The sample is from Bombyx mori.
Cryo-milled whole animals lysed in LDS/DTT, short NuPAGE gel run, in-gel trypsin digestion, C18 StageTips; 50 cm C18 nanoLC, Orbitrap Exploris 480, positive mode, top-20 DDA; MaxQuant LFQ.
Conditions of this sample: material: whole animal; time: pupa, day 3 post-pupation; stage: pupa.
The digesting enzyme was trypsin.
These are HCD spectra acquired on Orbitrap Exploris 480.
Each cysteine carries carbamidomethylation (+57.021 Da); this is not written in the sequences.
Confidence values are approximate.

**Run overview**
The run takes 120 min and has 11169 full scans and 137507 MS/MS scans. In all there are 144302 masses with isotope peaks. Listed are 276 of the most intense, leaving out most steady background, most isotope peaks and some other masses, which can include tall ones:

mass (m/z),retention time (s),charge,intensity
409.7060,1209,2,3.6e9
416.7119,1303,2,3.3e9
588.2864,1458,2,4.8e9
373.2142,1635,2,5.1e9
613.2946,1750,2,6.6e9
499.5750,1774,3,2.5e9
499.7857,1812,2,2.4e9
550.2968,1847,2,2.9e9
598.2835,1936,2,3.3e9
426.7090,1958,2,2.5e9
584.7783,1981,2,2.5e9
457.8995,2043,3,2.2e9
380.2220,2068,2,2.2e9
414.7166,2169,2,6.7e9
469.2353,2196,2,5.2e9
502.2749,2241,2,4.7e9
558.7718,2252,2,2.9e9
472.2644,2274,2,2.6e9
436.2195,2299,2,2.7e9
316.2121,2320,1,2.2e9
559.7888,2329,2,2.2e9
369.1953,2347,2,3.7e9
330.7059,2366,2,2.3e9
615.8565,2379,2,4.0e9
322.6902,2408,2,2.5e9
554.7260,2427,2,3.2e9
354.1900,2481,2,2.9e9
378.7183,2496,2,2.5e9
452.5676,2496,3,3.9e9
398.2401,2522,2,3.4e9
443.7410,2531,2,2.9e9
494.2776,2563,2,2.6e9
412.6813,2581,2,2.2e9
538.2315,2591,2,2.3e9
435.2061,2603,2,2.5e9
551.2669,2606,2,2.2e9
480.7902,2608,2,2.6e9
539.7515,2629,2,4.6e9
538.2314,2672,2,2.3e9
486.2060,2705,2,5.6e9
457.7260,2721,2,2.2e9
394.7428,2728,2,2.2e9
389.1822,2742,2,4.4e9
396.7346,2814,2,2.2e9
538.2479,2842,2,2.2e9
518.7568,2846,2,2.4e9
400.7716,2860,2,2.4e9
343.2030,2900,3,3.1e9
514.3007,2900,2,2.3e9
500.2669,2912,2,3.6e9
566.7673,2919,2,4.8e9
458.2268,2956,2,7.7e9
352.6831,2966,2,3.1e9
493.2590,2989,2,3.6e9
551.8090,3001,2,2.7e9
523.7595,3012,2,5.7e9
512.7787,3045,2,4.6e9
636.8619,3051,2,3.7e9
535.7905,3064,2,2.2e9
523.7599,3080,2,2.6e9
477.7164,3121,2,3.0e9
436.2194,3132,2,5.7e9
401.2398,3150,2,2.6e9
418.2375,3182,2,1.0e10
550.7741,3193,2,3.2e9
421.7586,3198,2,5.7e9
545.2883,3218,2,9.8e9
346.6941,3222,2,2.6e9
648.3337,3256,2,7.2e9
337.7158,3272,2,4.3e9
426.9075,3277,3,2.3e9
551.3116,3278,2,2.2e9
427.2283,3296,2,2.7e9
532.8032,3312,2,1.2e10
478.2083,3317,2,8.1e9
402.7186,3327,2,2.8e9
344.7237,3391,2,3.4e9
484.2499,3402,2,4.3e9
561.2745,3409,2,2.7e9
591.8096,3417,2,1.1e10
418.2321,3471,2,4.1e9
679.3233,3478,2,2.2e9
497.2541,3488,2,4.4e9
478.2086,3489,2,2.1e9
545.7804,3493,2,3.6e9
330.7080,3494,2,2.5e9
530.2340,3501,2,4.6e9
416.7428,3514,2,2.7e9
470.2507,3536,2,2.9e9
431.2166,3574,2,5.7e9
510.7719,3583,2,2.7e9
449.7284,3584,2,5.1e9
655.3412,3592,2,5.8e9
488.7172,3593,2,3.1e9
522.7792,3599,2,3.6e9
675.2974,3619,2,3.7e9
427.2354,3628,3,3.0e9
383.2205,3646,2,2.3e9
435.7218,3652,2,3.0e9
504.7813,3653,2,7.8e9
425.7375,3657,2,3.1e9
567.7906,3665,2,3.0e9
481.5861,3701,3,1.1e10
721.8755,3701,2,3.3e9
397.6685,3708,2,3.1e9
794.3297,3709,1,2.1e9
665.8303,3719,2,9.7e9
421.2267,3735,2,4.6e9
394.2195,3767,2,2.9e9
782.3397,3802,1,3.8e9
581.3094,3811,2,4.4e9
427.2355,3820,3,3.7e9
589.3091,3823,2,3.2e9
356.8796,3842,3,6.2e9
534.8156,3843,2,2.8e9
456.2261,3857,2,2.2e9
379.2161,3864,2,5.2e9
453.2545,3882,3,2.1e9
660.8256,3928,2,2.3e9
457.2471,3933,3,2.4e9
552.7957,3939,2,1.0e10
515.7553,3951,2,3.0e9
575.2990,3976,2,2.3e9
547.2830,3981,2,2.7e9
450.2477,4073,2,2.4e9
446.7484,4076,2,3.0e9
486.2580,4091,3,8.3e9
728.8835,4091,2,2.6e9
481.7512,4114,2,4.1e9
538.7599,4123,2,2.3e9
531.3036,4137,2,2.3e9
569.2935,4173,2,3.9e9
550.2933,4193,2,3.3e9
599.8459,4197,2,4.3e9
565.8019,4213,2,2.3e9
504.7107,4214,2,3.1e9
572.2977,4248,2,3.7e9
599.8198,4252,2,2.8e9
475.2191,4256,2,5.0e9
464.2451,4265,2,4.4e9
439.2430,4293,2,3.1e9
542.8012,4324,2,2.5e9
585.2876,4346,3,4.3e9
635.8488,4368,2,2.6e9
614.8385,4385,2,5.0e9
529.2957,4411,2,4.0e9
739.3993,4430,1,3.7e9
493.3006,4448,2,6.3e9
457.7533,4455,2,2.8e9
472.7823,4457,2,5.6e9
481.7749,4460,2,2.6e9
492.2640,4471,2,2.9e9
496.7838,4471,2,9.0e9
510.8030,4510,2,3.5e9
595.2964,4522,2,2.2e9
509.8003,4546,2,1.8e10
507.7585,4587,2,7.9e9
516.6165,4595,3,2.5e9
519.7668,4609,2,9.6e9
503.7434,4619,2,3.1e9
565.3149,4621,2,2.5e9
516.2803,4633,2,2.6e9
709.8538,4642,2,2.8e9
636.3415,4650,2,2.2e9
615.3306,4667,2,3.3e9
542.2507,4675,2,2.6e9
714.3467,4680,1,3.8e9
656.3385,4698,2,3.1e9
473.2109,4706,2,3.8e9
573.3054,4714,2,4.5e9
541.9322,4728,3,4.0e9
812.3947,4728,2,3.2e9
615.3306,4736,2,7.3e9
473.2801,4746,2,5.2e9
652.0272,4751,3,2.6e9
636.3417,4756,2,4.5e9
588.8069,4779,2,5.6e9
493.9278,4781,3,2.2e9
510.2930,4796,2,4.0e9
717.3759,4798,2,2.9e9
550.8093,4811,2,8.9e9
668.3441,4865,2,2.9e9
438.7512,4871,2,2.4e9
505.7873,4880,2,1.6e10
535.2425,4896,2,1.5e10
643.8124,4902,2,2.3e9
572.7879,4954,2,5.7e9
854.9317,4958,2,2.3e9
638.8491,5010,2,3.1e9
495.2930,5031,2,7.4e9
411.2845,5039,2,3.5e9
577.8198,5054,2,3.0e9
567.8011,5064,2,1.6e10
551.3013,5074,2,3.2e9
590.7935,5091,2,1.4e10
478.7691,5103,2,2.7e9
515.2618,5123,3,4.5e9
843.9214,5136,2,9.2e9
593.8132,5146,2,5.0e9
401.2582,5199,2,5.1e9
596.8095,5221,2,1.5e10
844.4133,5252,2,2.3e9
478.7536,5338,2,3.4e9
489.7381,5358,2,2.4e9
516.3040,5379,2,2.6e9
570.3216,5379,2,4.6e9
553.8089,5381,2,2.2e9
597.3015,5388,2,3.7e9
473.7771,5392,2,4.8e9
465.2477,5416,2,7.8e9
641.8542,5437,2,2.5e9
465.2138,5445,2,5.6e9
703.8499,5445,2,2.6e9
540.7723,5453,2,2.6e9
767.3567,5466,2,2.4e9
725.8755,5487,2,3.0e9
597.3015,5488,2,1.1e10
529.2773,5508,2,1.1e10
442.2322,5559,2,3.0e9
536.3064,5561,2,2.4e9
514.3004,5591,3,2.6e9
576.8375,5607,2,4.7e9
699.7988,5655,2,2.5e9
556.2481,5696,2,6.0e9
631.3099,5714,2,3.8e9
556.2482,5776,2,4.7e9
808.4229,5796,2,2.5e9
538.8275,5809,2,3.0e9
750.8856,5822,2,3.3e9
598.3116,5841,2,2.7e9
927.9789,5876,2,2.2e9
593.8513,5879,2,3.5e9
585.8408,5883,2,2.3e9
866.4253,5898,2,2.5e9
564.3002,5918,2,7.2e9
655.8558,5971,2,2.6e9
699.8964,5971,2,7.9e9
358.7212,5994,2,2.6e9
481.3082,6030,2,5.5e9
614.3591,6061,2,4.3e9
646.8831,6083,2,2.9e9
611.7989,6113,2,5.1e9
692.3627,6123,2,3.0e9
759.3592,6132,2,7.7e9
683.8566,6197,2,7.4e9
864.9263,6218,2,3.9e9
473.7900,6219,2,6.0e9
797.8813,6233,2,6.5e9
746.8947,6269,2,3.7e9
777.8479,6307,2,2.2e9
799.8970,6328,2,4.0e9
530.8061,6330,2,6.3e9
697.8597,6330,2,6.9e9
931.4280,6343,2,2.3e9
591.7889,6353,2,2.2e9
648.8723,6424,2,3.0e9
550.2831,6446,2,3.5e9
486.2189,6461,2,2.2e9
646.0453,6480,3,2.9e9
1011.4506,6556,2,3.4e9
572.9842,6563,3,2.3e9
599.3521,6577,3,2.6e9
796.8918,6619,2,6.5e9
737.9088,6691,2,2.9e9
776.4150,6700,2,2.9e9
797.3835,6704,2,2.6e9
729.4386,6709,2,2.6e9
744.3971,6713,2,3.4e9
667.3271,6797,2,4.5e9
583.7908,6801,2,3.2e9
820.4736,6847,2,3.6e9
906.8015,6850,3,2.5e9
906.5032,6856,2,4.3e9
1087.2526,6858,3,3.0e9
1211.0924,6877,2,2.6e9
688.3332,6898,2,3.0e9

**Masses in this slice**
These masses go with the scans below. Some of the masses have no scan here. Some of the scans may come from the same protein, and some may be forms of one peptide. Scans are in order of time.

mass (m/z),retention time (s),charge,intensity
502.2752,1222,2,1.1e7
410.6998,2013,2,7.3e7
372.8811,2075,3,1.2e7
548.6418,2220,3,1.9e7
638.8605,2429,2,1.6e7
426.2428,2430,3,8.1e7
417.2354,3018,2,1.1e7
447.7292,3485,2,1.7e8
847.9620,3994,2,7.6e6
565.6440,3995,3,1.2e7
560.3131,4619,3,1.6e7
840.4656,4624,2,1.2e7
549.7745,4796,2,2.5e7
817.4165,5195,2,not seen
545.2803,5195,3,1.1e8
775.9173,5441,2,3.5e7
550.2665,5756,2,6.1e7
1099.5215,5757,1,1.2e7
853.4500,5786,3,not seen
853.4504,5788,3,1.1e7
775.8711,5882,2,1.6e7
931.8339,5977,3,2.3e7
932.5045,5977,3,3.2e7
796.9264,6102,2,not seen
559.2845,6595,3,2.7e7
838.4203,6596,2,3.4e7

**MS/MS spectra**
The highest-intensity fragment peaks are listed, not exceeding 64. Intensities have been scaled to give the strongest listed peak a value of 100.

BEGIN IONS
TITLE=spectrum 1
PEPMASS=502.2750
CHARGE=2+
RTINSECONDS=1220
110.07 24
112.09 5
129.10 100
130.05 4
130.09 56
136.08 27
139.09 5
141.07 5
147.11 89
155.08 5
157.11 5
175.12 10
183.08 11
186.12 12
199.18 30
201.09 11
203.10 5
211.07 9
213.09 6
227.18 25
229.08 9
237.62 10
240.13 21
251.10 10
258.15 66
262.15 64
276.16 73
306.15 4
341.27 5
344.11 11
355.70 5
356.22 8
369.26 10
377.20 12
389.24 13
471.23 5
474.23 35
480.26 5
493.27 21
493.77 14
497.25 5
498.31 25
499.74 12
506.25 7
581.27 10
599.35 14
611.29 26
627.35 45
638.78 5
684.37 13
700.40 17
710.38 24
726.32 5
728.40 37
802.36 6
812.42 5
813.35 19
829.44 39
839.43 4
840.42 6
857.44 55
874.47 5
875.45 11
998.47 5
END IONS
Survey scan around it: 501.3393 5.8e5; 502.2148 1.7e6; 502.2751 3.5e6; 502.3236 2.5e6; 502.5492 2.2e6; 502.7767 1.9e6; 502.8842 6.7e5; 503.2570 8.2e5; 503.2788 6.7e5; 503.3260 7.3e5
Likeliest peptide: RVIEETEK (99%)
Source protein: 10-formyltetrahydrofolate dehydrogenase (A0A8R2M4A7)
Fragment assignments:
mz,ion
147.11,y1
276.16,y2
377.20,y3
506.25,y4
369.26,b3
498.31,b4
627.35,b5
728.40,b6
857.44,b7
129.10,y1-H2O
130.09,y1-NH3
258.15,y2-H2O
710.38,b6-H2O
355.70,b6-H2O++
839.43,b7-H2O
341.27,a3
599.35,a5
700.40,a6
829.44,a7
493.27,prec-H2O++
493.77,prec-NH3++
112.09,R-NH3 immonium

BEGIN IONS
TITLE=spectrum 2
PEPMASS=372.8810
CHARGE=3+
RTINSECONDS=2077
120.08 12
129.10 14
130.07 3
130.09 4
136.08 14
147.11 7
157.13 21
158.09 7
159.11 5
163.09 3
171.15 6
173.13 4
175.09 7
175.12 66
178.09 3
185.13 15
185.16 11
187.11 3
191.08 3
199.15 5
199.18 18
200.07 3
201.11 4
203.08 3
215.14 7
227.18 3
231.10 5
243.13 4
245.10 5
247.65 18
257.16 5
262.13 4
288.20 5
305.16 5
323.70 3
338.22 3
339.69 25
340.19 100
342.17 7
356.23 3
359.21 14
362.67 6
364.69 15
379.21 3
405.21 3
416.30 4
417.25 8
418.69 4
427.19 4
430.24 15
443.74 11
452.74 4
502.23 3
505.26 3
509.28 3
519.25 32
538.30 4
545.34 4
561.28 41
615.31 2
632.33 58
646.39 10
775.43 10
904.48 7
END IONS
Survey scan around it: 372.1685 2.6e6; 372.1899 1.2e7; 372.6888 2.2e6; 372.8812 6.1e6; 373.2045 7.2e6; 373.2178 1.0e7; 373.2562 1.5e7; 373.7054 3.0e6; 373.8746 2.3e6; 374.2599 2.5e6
Likeliest peptide: VIEETEKIR (99%)
Source protein: 10-formyltetrahydrofolate dehydrogenase (A0A8R2M4A7)
Fragment assignments:
mz,ion
175.12,y1
288.20,y2
416.30,y3
545.34,y4
646.39,y5
323.70,y5++
775.43,y6
904.48,y7
452.74,y7++
509.28,y8++
158.09,y1-NH3
379.21,y6-H2O++
443.74,y7-H2O++
185.16,a2

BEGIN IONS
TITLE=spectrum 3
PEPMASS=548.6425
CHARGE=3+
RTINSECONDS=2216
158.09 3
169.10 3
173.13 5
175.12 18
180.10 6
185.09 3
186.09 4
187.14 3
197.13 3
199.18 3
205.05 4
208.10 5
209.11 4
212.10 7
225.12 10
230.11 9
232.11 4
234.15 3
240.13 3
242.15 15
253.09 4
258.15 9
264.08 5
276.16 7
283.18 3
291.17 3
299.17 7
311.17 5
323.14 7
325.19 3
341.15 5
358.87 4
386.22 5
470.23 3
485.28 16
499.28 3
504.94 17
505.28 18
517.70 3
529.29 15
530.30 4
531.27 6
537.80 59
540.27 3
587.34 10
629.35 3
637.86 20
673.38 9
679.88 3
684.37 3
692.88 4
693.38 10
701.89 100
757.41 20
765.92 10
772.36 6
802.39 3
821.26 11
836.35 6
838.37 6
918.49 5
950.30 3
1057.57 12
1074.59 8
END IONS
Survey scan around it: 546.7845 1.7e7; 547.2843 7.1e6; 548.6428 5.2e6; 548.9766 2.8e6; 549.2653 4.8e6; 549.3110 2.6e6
Likeliest peptide: IQGATVPINHARPNR (99%)
Source protein: 10-formyltetrahydrofolate dehydrogenase (A0A8R2M4A7)
Fragment assignments:
mz,ion
175.12,y1
386.22,y3
1074.59,y9
537.80,y9++
587.34,y10++
637.86,y11++
673.38,y12++
701.89,y13++
765.92,y14++
242.15,b2
299.17,b3
158.09,y1-NH3
1057.57,y9-NH3
629.35,y11-NH3++
692.88,y13-H2O++
693.38,y13-NH3++
757.41,y14-NH3++
225.12,b2-NH3
186.09,QG internal
197.13,VP internal
209.11,HA internal
212.10,PN internal
230.11,GAT internal
325.19,PIN internal

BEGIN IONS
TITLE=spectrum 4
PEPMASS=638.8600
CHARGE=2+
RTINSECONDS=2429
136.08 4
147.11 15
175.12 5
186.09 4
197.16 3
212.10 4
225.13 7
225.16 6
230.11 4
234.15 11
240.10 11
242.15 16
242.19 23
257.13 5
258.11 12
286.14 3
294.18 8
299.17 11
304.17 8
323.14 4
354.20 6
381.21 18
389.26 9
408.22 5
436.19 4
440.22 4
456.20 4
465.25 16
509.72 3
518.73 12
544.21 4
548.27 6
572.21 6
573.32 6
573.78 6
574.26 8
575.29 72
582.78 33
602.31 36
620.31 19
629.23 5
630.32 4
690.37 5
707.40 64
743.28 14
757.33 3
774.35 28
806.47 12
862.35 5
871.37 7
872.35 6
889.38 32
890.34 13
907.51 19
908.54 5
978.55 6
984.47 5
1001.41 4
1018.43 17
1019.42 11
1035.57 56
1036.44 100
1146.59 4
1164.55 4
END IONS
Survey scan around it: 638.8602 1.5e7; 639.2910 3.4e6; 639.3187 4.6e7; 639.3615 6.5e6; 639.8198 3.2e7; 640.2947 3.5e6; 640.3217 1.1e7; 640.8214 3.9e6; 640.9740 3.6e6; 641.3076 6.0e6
Compared with scan 3, the neutral mass is about 367.20 Da lighter. Shared peaks include that scan's b2, b3 and y1. Moved by the same mass, divided by the ion's charge: that scan's y9 to 707.40 (y6 here), y9++ to 354.20 (y6++ here).
Likeliest peptide: IQGATVPINHAR (99%)
Source protein: 10-formyltetrahydrofolate dehydrogenase (A0A8R2M4A7)
Fragment assignments:
mz,ion
175.12,y1
707.40,y6
354.20,y6++
806.47,y7
907.51,y8
978.55,y9
1035.57,y10
242.15,b2
299.17,b3
690.37,y6-NH3
573.32,y11-H2O++
225.13,b2-NH3
212.10,GAT-H2O internal
230.11,GAT internal
257.13,QGA internal

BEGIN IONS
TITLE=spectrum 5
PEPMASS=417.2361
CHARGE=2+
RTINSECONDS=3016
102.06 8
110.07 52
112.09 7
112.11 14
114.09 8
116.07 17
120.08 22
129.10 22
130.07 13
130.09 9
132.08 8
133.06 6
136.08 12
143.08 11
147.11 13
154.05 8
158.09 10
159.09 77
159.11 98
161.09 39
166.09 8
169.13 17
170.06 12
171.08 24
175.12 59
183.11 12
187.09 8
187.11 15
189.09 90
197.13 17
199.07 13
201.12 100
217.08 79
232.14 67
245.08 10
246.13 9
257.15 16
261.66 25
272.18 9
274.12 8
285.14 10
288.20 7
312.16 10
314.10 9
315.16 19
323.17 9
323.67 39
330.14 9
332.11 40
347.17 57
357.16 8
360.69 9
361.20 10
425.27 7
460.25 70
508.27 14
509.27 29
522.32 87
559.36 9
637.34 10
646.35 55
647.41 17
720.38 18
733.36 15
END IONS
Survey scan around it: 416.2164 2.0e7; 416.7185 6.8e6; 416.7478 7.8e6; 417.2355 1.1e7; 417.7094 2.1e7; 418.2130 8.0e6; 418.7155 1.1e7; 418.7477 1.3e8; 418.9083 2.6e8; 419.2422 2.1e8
Likeliest peptide: unidentified

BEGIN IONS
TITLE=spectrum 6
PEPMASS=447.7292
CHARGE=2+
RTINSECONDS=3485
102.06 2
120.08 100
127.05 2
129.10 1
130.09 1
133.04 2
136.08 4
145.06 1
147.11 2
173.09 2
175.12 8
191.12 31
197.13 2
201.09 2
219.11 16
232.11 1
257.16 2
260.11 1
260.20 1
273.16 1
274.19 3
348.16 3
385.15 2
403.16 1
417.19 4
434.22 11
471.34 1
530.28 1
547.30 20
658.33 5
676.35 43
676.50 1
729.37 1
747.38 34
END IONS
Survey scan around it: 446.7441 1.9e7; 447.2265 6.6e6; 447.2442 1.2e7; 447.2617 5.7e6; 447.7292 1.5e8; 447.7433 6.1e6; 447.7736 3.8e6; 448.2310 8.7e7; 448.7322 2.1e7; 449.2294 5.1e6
Likeliest peptide: FAELCVR (99%)
Source protein: 10-formyltetrahydrofolate dehydrogenase (A0A8R2M4A7)
Fragment assignments:
mz,ion
175.12,y1
274.19,y2
434.22,y3
547.30,y4
676.35,y5
747.38,y6
219.11,b2
348.16,b3
257.16,y2-NH3
417.19,y3-NH3
530.28,y4-NH3
658.33,y5-H2O
729.37,y6-H2O
191.12,a2
173.09,AE-CO internal
201.09,AE internal
232.11,CV-CO internal
260.11,CV internal
385.15,ELC-H2O internal
403.16,ELC internal
102.06,E immonium
120.08,F immonium
133.04,C(cam) immonium

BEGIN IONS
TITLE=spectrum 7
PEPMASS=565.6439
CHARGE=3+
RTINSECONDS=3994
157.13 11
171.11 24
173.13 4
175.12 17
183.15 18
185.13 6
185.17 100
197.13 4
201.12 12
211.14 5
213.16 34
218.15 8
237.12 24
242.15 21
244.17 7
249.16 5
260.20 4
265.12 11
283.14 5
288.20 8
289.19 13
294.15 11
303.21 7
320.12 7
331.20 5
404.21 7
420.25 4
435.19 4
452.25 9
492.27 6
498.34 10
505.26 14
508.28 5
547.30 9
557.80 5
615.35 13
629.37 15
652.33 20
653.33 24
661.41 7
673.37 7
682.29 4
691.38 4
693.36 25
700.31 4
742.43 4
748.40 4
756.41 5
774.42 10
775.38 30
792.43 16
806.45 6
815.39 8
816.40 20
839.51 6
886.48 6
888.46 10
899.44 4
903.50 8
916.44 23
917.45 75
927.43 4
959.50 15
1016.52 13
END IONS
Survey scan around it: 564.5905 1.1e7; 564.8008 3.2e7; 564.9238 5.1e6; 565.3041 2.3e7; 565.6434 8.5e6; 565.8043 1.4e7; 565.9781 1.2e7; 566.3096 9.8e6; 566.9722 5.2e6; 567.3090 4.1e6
Likeliest peptide: KLGFTGSTPIGQTIM[+15.9949]K (90%)
Source protein: 10-formyltetrahydrofolate dehydrogenase (A0A8R2M4A7)
Fragment assignments:
mz,ion
294.15,y2
508.28,y4
693.36,y6
806.45,y7
903.50,y8
452.25,y8++
691.38,b7
792.43,b8
629.37,y6-CH4SO
886.48,y8-NH3
673.37,b7-H2O
774.42,b8-H2O
Probably co-isolated: IVTYFTDAAK (2+, m/z 564.80): b2 213.16, y2 218.15, y3 289.19, y4 404.21, y5 505.26, y6 652.33, y7 815.39, y8 916.44

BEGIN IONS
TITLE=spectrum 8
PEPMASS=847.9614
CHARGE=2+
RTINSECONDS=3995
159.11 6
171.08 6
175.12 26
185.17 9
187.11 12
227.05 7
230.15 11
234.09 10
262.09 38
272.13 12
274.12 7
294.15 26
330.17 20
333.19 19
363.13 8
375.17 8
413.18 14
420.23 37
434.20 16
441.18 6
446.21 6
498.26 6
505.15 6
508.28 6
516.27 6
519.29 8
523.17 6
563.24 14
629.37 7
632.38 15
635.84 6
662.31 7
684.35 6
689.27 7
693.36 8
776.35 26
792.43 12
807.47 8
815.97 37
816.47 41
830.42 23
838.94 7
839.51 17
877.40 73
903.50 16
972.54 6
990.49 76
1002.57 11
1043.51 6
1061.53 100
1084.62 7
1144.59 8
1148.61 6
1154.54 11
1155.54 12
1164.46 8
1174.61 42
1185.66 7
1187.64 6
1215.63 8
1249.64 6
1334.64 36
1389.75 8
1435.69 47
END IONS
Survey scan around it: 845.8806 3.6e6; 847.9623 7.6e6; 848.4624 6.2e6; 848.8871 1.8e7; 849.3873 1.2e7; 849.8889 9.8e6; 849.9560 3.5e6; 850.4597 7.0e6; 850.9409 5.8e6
The same neutral mass as scan 7, in a different charge state and at about the same time. The peaks in common include that scan's b8, y2, y4, y6 and y8.
Likeliest peptide: KLGFTGSTPIGQTIM[+15.9949]K (90%)
Source protein: 10-formyltetrahydrofolate dehydrogenase (A0A8R2M4A7)
Fragment assignments:
mz,ion
294.15,y2
508.28,y4
693.36,y6
903.50,y8
1148.61,y11
1249.64,y12
792.43,b8
1002.57,b10
1187.64,b12
230.15,y2-CH4SO
629.37,y6-CH4SO
839.51,y8-CH4SO
1389.75,y14-CH4SO
635.84,b13-H2O++
815.97,prec-CH4SO++
816.47,prec-CH4SO++ M+1

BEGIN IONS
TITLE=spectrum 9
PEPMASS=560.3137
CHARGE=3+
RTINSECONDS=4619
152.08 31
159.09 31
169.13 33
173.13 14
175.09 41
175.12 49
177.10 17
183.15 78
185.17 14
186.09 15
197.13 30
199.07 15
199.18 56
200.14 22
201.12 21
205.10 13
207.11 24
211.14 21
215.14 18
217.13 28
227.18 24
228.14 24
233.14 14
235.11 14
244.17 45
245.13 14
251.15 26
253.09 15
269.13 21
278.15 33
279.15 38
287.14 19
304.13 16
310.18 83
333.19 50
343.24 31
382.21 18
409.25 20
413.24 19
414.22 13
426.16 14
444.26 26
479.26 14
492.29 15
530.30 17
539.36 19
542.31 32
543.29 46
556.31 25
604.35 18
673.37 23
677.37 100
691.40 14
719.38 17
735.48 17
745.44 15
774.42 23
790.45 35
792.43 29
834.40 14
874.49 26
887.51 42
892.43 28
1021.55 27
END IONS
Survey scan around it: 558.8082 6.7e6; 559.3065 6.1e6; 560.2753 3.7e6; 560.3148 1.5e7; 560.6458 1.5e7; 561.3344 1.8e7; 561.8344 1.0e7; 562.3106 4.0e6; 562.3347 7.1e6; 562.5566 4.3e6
Against scan 8, this peptide measures about 15.99 Da lighter. The peaks in common include scan 8's b8. Moved by the same mass: scan 8's y2 to 278.15, y4 to 492.29, y6 to 677.37, y8 to 887.51.
Likeliest peptide: KLGFTGSTPIGQTIMK (99%)
Source protein: 10-formyltetrahydrofolate dehydrogenase (A0A8R2M4A7)
Fragment assignments:
mz,ion
278.15,y2
492.29,y4
677.37,y6
790.45,y7
887.51,y8
444.26,y8++
719.38,y14++
604.35,b6
792.43,b8
530.30,b11++
673.37,b7-H2O
774.42,b8-H2O

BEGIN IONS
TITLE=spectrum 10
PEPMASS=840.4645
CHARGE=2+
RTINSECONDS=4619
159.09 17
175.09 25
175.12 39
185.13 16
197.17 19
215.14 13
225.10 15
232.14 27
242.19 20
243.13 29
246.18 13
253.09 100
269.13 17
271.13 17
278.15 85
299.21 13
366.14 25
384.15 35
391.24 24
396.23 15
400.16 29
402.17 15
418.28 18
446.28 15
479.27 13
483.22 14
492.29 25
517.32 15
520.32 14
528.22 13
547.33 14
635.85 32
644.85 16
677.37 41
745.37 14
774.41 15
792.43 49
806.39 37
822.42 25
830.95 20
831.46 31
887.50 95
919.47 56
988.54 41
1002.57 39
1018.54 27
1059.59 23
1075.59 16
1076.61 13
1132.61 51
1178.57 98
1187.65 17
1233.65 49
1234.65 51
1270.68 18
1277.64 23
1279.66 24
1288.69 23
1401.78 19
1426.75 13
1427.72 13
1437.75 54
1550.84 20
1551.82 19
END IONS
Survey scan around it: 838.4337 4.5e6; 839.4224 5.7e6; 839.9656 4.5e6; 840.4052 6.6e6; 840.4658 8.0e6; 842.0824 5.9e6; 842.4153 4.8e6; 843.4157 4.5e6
Likeliest peptide: KLGFTGSTPIGQTIMK picked at isotope +1 (99%)
Source protein: 10-formyltetrahydrofolate dehydrogenase (A0A8R2M4A7)
Fragment assignments:
mz,ion
278.15,y2
391.24,y3
492.29,y4
677.37,y6
887.50,y8
1075.59,y10
1132.61,y11
1233.65,y12
1437.75,y14
1550.84,y15
242.19,b2
299.21,b3
446.28,b4
547.33,b5
792.43,b8
1002.57,b10
1059.59,b11
1187.65,b12
1288.69,b13
644.85,b13++
1401.78,b14
774.41,b8-H2O
1270.68,b13-H2O
635.85,b13-H2O++
418.28,a4
831.46,prec-NH3++
215.14,TI internal
396.23,PIGQ internal
1234.65,y12 M+1

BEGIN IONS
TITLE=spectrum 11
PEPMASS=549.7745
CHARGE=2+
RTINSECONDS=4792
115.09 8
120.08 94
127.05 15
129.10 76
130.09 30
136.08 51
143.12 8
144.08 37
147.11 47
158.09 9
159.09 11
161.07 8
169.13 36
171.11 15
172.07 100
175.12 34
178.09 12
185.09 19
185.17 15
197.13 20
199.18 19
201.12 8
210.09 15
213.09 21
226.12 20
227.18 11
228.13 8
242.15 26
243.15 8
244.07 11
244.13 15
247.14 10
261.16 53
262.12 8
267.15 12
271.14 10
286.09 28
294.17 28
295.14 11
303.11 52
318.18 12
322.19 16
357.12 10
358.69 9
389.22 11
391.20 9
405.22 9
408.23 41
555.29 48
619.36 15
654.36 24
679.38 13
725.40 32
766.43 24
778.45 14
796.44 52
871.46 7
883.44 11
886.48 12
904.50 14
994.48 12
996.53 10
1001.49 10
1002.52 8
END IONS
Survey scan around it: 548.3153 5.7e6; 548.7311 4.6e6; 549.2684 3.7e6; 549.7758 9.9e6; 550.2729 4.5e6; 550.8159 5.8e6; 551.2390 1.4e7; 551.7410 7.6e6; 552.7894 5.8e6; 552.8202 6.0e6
Likeliest peptide: NGMAAVFFNK (99%)
Source protein: 10-formyltetrahydrofolate dehydrogenase (A0A8R2M4A7)
Fragment assignments:
mz,ion
147.11,y1
261.16,y2
408.23,y3
555.29,y4
654.36,y5
725.40,y6
796.44,y7
172.07,b2
303.11,b3
129.10,y1-H2O
130.09,y1-NH3
243.15,y2-H2O
244.13,y2-NH3
391.20,y3-NH3
286.09,b3-NH3
357.12,b4-NH3
144.08,a2
143.12,AV-CO internal
171.11,AV internal
242.15,AAV internal
247.14,VF internal
262.12,FN internal
267.15,FF-CO internal
295.14,FF internal
318.18,AVF internal
389.22,AAVF internal
120.08,F immonium

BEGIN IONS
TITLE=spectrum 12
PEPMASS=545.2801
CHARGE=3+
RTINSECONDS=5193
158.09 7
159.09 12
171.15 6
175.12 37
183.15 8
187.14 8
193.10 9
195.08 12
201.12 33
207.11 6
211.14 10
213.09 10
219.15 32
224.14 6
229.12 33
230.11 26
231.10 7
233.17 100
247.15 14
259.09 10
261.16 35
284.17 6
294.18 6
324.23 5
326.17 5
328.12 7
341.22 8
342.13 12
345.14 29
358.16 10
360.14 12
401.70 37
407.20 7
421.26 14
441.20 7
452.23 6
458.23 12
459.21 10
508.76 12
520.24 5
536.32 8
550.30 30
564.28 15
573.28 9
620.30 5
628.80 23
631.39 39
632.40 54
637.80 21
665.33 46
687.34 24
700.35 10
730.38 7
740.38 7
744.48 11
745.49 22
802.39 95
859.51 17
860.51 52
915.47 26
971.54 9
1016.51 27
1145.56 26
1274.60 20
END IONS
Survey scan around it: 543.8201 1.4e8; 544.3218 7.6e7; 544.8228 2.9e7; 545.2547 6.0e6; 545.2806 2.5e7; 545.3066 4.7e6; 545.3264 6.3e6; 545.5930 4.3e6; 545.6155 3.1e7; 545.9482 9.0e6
Likeliest peptide: LFVEETIHDEFVR (99%)
Source protein: 10-formyltetrahydrofolate dehydrogenase (A0A8R2M4A7)
Fragment assignments:
mz,ion
175.12,y1
421.26,y3
550.30,y4
665.33,y5
802.39,y6
401.70,y6++
915.47,y7
458.23,y7++
1016.51,y8
508.76,y8++
1145.56,y9
573.28,y9++
1274.60,y10
637.80,y10++
687.34,y11++
261.16,b2
158.09,y1-NH3
564.28,y9-H2O++
628.80,y10-H2O++
233.17,a2
201.12,VE-CO internal
213.09,ET-H2O internal
219.15,FV-CO internal
229.12,VE internal
231.10,ET internal
247.15,FV internal
259.09,EE internal
342.13,EET-H2O internal
358.16,VEE internal
360.14,EET internal
459.21,VEET internal

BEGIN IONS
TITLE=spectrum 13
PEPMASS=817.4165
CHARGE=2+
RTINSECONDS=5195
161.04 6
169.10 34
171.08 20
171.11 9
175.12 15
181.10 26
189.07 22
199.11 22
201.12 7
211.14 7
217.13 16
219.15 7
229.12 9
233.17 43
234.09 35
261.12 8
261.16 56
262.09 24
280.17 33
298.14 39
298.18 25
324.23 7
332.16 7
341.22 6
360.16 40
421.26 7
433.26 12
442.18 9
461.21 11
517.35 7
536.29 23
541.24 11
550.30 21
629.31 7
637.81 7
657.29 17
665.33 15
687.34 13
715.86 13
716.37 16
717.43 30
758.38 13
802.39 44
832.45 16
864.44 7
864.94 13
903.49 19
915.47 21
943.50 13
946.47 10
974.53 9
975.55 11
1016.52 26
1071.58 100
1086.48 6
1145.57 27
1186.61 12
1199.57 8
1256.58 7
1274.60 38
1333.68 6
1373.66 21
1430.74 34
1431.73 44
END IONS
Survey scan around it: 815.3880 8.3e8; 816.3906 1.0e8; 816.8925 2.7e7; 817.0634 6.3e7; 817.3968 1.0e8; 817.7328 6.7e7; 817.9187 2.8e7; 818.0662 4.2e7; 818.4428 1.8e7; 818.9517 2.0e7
Same neutral mass as scan 12, in a different charge state and at about the same time. Shared peaks include scan 12's y5, y6, y7, y8, y9, y10, y10++ and y11++.
Likeliest peptide: LFVEETIHDEFVR (99%)
Source protein: 10-formyltetrahydrofolate dehydrogenase (A0A8R2M4A7)
Fragment assignments:
mz,ion
175.12,y1
421.26,y3
550.30,y4
665.33,y5
802.39,y6
915.47,y7
1016.52,y8
1145.57,y9
1274.60,y10
637.81,y10++
1373.66,y11
687.34,y11++
261.16,b2
832.45,b7
1256.58,y10-H2O
233.17,a2
Probably co-isolated: CTPTVYPAEPFDPAADAETLRK (3+, m/z 817.06): b2 262.09, y4 517.35, y6 717.43, y8 903.49, y9 974.53, y10 1071.58, y11 1186.61, y12 1333.68

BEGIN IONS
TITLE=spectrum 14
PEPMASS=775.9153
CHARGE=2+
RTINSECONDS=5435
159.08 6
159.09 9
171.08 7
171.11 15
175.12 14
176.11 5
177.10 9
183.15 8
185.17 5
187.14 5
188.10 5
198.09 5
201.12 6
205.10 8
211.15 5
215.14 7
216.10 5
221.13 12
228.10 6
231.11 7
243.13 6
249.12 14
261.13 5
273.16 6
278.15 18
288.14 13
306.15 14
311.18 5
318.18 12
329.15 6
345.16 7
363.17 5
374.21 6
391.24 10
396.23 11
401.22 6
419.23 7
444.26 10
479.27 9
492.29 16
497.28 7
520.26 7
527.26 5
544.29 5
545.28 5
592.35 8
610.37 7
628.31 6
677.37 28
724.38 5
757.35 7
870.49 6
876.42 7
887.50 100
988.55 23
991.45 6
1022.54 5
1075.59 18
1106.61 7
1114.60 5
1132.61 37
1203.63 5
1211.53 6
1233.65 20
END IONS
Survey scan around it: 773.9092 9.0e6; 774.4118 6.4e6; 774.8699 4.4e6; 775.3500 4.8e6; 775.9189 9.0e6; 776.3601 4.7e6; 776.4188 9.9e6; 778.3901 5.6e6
Relative to scan 9, this peptide measures about 128.10 Da lighter. The peaks in common include scan 9's y2, y4, y6, y8 and y8++.
Likeliest peptide: LGFTGSTPIGQTIMK (99%)
Source protein: 10-formyltetrahydrofolate dehydrogenase (A0A8R2M4A7)
Fragment assignments:
mz,ion
278.15,y2
391.24,y3
492.29,y4
677.37,y6
887.50,y8
444.26,y8++
988.55,y9
1075.59,y10
1132.61,y11
1233.65,y12
171.11,b2
318.18,b3
419.23,b4
261.13,y2-NH3
374.21,y3-NH3
1114.60,y11-H2O
401.22,b4-H2O
545.28,b6-H2O
159.08,TG internal
177.10,GF-CO internal
183.15,PI-CO internal
187.14,TI-CO internal
205.10,GF internal
211.15,PI internal
215.14,TI internal
221.13,FT-CO internal
231.11,FT-H2O internal
249.12,FT internal
288.14,GFT-H2O internal
306.15,GFT internal
363.17,GFTG internal
396.23,PIGQ internal

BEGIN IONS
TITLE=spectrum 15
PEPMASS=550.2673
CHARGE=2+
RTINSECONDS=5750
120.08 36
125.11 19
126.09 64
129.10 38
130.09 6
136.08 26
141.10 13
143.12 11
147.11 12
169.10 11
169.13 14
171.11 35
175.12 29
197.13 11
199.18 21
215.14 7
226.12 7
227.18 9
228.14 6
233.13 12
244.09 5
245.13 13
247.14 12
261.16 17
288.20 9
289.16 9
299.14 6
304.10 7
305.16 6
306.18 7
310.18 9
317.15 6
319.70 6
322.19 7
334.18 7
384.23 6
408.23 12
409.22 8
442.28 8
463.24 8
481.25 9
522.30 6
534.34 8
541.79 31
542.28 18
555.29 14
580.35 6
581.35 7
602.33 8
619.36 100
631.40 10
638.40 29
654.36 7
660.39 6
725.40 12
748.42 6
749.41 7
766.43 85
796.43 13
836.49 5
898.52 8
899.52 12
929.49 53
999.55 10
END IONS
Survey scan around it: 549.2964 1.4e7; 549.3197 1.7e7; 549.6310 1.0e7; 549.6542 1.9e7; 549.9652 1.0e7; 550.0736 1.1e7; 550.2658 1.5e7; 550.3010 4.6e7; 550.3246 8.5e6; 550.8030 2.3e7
Relative to scan 11, the neutral mass is about 0.99 Da heavier. Recurring here: scan 11's y1, y2, y3, y4, y5, y6 and y7. Moved by the same mass: that scan's b3 to 304.10.
Likeliest peptide: N[+0.9840]GMAAVFFNK (85%)
Source protein: 10-formyltetrahydrofolate dehydrogenase (A0A8R2M4A7)
Fragment assignments:
mz,ion
147.11,y1
261.16,y2
408.23,y3
555.29,y4
654.36,y5
725.40,y6
796.43,y7
304.10,b3
129.10,y1-H2O
130.09,y1-NH3
120.08,F immonium

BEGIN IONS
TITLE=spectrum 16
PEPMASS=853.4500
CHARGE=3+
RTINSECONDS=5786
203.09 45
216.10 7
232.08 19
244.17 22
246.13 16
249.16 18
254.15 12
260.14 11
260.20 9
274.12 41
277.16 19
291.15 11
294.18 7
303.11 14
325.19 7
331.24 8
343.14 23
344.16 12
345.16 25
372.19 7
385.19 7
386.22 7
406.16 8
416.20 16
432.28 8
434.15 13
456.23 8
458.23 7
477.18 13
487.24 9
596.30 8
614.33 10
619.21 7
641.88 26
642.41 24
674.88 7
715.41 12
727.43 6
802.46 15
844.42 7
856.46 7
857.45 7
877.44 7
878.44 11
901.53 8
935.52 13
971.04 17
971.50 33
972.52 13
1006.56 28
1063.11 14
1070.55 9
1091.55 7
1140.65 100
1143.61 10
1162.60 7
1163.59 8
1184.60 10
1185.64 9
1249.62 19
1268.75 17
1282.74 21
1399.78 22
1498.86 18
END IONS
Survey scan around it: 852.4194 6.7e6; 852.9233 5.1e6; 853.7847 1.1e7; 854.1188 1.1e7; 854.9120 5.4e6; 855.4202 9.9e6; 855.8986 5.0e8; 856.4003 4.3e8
Likeliest peptide: MAACLAAGNTVVMKPAAVCPLTALK (99%)
Source protein: 10-formyltetrahydrofolate dehydrogenase (A0A8R2M4A7)
Fragment assignments:
mz,ion
260.20,y2
331.24,y3
432.28,y4
642.41,y6
802.46,y7
901.53,y8
1140.65,y11
1268.75,y12
1399.78,y13
1498.86,y14
935.52,y18++
971.04,y19++
1006.56,y20++
1063.11,y21++
203.09,b2
274.12,b3
434.15,b4
246.13,a3
406.16,a4
216.10,NT internal
232.08,AC internal
260.14,MK internal
303.11,AAC internal
344.16,AGNT internal
345.16,ACL internal
372.19,GNTV internal
416.20,AACL internal

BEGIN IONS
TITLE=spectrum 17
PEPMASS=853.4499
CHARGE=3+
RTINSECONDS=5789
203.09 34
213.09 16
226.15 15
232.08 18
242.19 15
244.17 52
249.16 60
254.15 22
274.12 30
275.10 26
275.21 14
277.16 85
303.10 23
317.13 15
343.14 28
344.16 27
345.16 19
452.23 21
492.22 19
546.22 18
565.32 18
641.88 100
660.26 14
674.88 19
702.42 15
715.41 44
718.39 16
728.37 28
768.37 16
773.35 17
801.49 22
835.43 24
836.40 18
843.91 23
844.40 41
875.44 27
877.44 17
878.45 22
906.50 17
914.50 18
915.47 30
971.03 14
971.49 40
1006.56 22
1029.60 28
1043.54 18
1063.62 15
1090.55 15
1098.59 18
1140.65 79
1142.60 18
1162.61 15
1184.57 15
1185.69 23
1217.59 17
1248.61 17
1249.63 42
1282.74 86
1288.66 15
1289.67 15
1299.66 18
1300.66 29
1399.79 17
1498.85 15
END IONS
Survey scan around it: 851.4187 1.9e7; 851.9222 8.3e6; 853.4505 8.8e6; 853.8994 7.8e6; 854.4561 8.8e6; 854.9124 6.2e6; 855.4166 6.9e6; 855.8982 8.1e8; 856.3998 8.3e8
Same precursor as scan 16 and at about the same time. The peaks in common include that scan's b2, b3, y11, y13, y14 and y20++.
Likeliest peptide: MAACLAAGNTVVMKPAAVCPLTALK (90%)
Source protein: 10-formyltetrahydrofolate dehydrogenase (A0A8R2M4A7)
Fragment assignments:
mz,ion
1140.65,y11
1399.79,y13
1498.85,y14
1006.56,y20++
203.09,b2
274.12,b3
242.19,y2-H2O

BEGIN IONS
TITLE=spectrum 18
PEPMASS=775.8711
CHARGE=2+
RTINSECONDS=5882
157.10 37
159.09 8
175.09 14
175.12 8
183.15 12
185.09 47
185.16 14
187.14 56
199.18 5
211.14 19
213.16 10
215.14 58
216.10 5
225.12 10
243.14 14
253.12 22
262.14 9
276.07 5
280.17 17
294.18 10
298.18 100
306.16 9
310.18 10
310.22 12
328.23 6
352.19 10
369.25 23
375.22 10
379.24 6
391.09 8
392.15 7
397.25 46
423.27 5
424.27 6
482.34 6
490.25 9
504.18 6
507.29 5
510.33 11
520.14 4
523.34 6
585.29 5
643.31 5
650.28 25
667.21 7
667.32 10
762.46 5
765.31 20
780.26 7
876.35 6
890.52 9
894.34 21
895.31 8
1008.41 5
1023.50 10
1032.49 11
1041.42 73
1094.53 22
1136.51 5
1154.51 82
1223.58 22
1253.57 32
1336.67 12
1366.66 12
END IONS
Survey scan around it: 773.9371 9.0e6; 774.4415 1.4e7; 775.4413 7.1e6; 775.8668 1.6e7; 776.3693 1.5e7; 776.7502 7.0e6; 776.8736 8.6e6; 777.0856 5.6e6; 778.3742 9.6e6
Likeliest peptide: SPLVIFEDCDLDK (90%)
Source protein: 10-formyltetrahydrofolate dehydrogenase (A0A8R2M4A7)
Fragment assignments:
mz,ion
262.14,y2
375.22,y3
490.25,y4
650.28,y5
765.31,y6
1041.42,y8
1154.51,y9
1253.57,y10
1366.66,y11
185.09,b2
298.18,b3
397.25,b4
510.33,b5
876.35,y7-H2O
1136.51,y9-H2O
280.17,b3-H2O
379.24,b4-H2O
157.10,a2
369.25,a4
482.34,a5
183.15,PL-CO internal
185.16,LV-CO internal
211.14,PL internal
213.16,LV internal
276.07,DC internal
310.22,PLV internal
391.09,DCD internal
392.15,FED internal
504.18,DCDL internal
520.14,EDCD internal

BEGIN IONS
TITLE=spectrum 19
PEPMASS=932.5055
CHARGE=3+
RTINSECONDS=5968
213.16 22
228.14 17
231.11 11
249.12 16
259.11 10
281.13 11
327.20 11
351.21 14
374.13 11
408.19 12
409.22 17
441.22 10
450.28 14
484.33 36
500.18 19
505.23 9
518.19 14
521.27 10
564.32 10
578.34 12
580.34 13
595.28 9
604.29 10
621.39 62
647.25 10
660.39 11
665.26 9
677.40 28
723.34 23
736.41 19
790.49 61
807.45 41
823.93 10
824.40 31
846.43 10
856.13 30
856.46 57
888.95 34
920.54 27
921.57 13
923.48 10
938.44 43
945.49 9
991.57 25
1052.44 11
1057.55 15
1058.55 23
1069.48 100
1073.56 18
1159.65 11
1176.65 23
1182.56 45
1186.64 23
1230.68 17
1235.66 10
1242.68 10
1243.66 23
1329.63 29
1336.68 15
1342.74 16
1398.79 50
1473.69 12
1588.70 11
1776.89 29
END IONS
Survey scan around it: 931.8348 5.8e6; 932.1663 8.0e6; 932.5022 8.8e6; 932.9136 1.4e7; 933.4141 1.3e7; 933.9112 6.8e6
Likeliest peptide: AGVPPGVVNILPGSGAACGQALADHPLVR picked at isotope +2 (98%)
Source protein: 10-formyltetrahydrofolate dehydrogenase (A0A8R2M4A7)
Fragment assignments:
mz,ion
484.33,y4
621.39,y5
736.41,y6
807.45,y7
920.54,y8
991.57,y9
1176.65,y11
1336.68,y12
1776.89,y18
888.95,y18++
945.49,y19++
1186.64,y24++
856.13,y26+++
228.14,b3
578.34,b7
677.40,b8
327.20,VNI internal
351.21,GVPP internal
564.32,PPGVVN internal
856.46,y26+++ M+1

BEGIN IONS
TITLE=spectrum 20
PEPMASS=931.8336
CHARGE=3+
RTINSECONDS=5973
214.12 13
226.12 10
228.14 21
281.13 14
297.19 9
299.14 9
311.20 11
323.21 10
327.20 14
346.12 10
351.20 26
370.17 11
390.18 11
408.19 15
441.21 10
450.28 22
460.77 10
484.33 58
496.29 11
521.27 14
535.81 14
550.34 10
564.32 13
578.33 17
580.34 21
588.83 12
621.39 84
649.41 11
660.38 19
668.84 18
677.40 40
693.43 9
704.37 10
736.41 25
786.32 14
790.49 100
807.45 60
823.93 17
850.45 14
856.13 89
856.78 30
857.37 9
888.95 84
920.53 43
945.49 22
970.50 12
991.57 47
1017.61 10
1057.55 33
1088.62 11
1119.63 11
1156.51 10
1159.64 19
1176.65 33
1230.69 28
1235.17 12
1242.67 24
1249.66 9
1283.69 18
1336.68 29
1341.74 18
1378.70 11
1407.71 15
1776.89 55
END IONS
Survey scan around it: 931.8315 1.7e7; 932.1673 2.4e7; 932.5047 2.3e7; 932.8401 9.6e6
Likeliest peptide: AGVPPGVVNILPGSGAACGQALADHPLVR (98%)
Source protein: 10-formyltetrahydrofolate dehydrogenase (A0A8R2M4A7)
Fragment assignments:
mz,ion
484.33,y4
621.39,y5
311.20,y5++
736.41,y6
807.45,y7
920.53,y8
460.77,y8++
991.57,y9
496.29,y9++
1119.63,y10
1176.65,y11
588.83,y11++
1336.68,y12
668.84,y12++
1407.71,y13
704.37,y13++
1776.89,y18
888.95,y18++
945.49,y19++
1235.17,y25++
1283.69,y26++
856.13,y26+++
228.14,b3
578.33,b7
677.40,b8
1017.61,b11
550.34,a7
649.41,a8
214.12,VN internal
299.14,PGSG internal
327.20,VNI internal
346.12,CGQ internal
351.20,GVPP internal
370.17,PGSGA internal
441.21,PGSGAA internal
450.28,PPGVV internal
564.32,PPGVVN internal

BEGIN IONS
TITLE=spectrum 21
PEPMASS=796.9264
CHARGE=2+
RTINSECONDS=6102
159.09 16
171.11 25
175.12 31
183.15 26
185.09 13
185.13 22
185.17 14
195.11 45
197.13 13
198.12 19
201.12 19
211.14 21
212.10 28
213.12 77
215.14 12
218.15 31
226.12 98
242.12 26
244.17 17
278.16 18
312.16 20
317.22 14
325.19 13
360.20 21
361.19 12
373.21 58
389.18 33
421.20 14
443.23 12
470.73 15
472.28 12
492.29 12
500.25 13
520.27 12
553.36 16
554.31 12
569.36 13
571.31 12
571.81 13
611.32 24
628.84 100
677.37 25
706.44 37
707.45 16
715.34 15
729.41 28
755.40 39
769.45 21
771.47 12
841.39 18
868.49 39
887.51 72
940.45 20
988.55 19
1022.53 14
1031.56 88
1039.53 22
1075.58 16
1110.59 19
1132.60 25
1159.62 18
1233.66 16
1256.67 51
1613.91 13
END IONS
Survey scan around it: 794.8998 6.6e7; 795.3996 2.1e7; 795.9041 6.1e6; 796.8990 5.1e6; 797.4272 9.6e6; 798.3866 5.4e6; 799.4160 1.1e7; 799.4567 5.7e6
Compared with scan 14, the neutral mass is about 42.02 Da heavier. The peaks in common include that scan's y2, y4, y6, y8, y9, y10, y11 and y12. Shifted by that mass: scan 14's b3 to 360.20.
Likeliest peptide: [+42.0106]-LGFTGSTPIGQTIMK (80%)
Source protein: 10-formyltetrahydrofolate dehydrogenase (A0A8R2M4A7), if the peptide is right
Fragment assignments:
mz,ion
278.16,y2
492.29,y4
677.37,y6
887.51,y8
988.55,y9
1075.58,y10
1132.60,y11
1233.66,y12
213.12,b2
360.20,b3
195.11,b2-H2O
443.23,b4-H2O
500.25,b5-H2O
185.13,a2

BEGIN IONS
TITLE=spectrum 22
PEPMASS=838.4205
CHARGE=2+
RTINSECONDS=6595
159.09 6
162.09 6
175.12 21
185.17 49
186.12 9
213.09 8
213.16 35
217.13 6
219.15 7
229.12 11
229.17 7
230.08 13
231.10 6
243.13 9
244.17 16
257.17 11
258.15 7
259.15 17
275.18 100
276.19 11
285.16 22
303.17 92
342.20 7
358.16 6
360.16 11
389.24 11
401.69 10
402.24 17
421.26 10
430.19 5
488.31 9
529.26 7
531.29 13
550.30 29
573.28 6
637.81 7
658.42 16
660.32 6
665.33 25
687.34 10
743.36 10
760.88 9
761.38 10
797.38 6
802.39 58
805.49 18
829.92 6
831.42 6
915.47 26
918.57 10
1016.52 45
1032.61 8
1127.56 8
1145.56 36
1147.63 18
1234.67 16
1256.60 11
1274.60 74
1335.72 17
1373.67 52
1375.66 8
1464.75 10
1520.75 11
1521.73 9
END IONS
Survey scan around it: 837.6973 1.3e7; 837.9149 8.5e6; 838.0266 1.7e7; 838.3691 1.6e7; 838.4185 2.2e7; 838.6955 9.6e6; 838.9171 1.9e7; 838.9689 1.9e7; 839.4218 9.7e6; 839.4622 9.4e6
Relative to scan 12, this peptide measures about 42.01 Da heavier. Shared peaks include scan 12's y6++, y7, y8, y9, y9++, y10, y10++ and y11++. Moved by the same mass: scan 12's b2 to 303.17.
Likeliest peptide: [+42.0106]-LFVEETIHDEFVR (85%)
Source protein: 10-formyltetrahydrofolate dehydrogenase (A0A8R2M4A7)
Fragment assignments:
mz,ion
175.12,y1
421.26,y3
550.30,y4
665.33,y5
802.39,y6
401.69,y6++
915.47,y7
1016.52,y8
1145.56,y9
573.28,y9++
1274.60,y10
637.81,y10++
1373.67,y11
687.34,y11++
1520.75,y12
760.88,y12++
303.17,b2
402.24,b3
660.32,b5
761.38,b6
1127.56,y9-H2O
1256.60,y10-H2O
285.16,b2-H2O
743.36,b6-H2O
275.18,a2
213.09,ET-H2O internal
229.12,VE internal
231.10,ET internal
358.16,VEE internal

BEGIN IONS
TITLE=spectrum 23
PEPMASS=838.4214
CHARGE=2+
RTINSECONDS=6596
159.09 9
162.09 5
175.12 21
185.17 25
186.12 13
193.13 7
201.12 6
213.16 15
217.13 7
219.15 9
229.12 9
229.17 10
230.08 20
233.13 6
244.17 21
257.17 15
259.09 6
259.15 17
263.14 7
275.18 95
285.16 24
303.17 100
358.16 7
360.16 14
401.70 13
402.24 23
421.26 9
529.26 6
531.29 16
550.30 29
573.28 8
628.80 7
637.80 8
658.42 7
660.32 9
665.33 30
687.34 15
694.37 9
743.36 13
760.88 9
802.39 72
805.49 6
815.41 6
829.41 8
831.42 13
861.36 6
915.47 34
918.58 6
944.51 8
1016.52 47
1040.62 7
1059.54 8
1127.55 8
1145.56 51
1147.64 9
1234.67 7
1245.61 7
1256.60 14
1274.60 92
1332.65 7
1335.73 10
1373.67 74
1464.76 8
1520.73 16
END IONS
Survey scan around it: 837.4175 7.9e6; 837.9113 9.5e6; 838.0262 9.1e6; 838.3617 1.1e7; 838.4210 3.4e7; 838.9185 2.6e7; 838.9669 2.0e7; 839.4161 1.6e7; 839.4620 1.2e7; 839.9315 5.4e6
The same precursor as scan 22 and at about the same time. The peaks in common include scan 22's y9, y9++, y10, y10++, y11, y11++, y12 and y12++.
Likeliest peptide: [+42.0106]-LFVEETIHDEFVR (85%)
Source protein: 10-formyltetrahydrofolate dehydrogenase (A0A8R2M4A7)
Fragment assignments:
mz,ion
175.12,y1
421.26,y3
550.30,y4
665.33,y5
802.39,y6
401.70,y6++
915.47,y7
1016.52,y8
1145.56,y9
573.28,y9++
1274.60,y10
637.80,y10++
1373.67,y11
687.34,y11++
1520.73,y12
760.88,y12++
303.17,b2
402.24,b3
660.32,b5
257.17,y2-NH3
1127.55,y9-H2O
1256.60,y10-H2O
628.80,y10-H2O++
285.16,b2-H2O
743.36,b6-H2O
275.18,a2
829.41,prec-H2O++
201.12,VE-CO internal
229.12,VE internal
259.09,EE internal
358.16,VEE internal

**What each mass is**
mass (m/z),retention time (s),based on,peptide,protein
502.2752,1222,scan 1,RVIEETEK,10-formyltetrahydrofolate dehydrogenase (A0A8R2M4A7)
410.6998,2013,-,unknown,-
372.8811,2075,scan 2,VIEETEKIR,10-formyltetrahydrofolate dehydrogenase (A0A8R2M4A7)
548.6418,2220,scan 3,IQGATVPINHARPNR,10-formyltetrahydrofolate dehydrogenase (A0A8R2M4A7)
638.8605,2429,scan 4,IQGATVPINHAR,10-formyltetrahydrofolate dehydrogenase (A0A8R2M4A7)
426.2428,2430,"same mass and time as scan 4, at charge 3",IQGATVPINHAR,10-formyltetrahydrofolate dehydrogenase (A0A8R2M4A7)
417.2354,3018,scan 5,unknown,-
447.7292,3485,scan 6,FAELCVR,10-formyltetrahydrofolate dehydrogenase (A0A8R2M4A7)
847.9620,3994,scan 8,KLGFTGSTPIGQTIM[+15.9949]K,10-formyltetrahydrofolate dehydrogenase (A0A8R2M4A7)
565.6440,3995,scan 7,KLGFTGSTPIGQTIM[+15.9949]K,10-formyltetrahydrofolate dehydrogenase (A0A8R2M4A7)
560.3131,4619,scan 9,KLGFTGSTPIGQTIMK,10-formyltetrahydrofolate dehydrogenase (A0A8R2M4A7)
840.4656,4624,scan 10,KLGFTGSTPIGQTIMK picked at isotope +1,10-formyltetrahydrofolate dehydrogenase (A0A8R2M4A7)
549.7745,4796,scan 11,NGMAAVFFNK,10-formyltetrahydrofolate dehydrogenase (A0A8R2M4A7)
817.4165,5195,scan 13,LFVEETIHDEFVR,10-formyltetrahydrofolate dehydrogenase (A0A8R2M4A7)
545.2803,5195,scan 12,LFVEETIHDEFVR,10-formyltetrahydrofolate dehydrogenase (A0A8R2M4A7)
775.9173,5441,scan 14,LGFTGSTPIGQTIMK,10-formyltetrahydrofolate dehydrogenase (A0A8R2M4A7)
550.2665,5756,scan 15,N[+0.9840]GMAAVFFNK,10-formyltetrahydrofolate dehydrogenase (A0A8R2M4A7)
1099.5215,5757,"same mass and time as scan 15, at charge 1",N[+0.9840]GMAAVFFNK,10-formyltetrahydrofolate dehydrogenase (A0A8R2M4A7)
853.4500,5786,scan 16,MAACLAAGNTVVMKPAAVCPLTALK,10-formyltetrahydrofolate dehydrogenase (A0A8R2M4A7)
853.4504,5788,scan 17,MAACLAAGNTVVMKPAAVCPLTALK,10-formyltetrahydrofolate dehydrogenase (A0A8R2M4A7)
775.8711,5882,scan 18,SPLVIFEDCDLDK,10-formyltetrahydrofolate dehydrogenase (A0A8R2M4A7)
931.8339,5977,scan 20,AGVPPGVVNILPGSGAACGQALADHPLVR,10-formyltetrahydrofolate dehydrogenase (A0A8R2M4A7)
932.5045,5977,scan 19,AGVPPGVVNILPGSGAACGQALADHPLVR picked at isotope +2,10-formyltetrahydrofolate dehydrogenase (A0A8R2M4A7)
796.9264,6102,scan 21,[+42.0106]-LGFTGSTPIGQTIMK (uncertain),"10-formyltetrahydrofolate dehydrogenase (A0A8R2M4A7), if the peptide is right"
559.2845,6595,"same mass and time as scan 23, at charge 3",[+42.0106]-LFVEETIHDEFVR,10-formyltetrahydrofolate dehydrogenase (A0A8R2M4A7)
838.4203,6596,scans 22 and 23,[+42.0106]-LFVEETIHDEFVR,10-formyltetrahydrofolate dehydrogenase (A0A8R2M4A7)

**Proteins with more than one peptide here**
- Scans 1, 2, 3, 4, 6, 7, 8, 9, 10, 11, 12, 13, 14, 15, 16, 17, 18, 19, 20, 22 and 23: 12 peptides of 10-formyltetrahydrofolate dehydrogenase (A0A8R2M4A7). These scans cover residues 564-578, 608-684, 702-714, 718-727 and 737-759 of its 926 residues. Scan 21 may belong here too.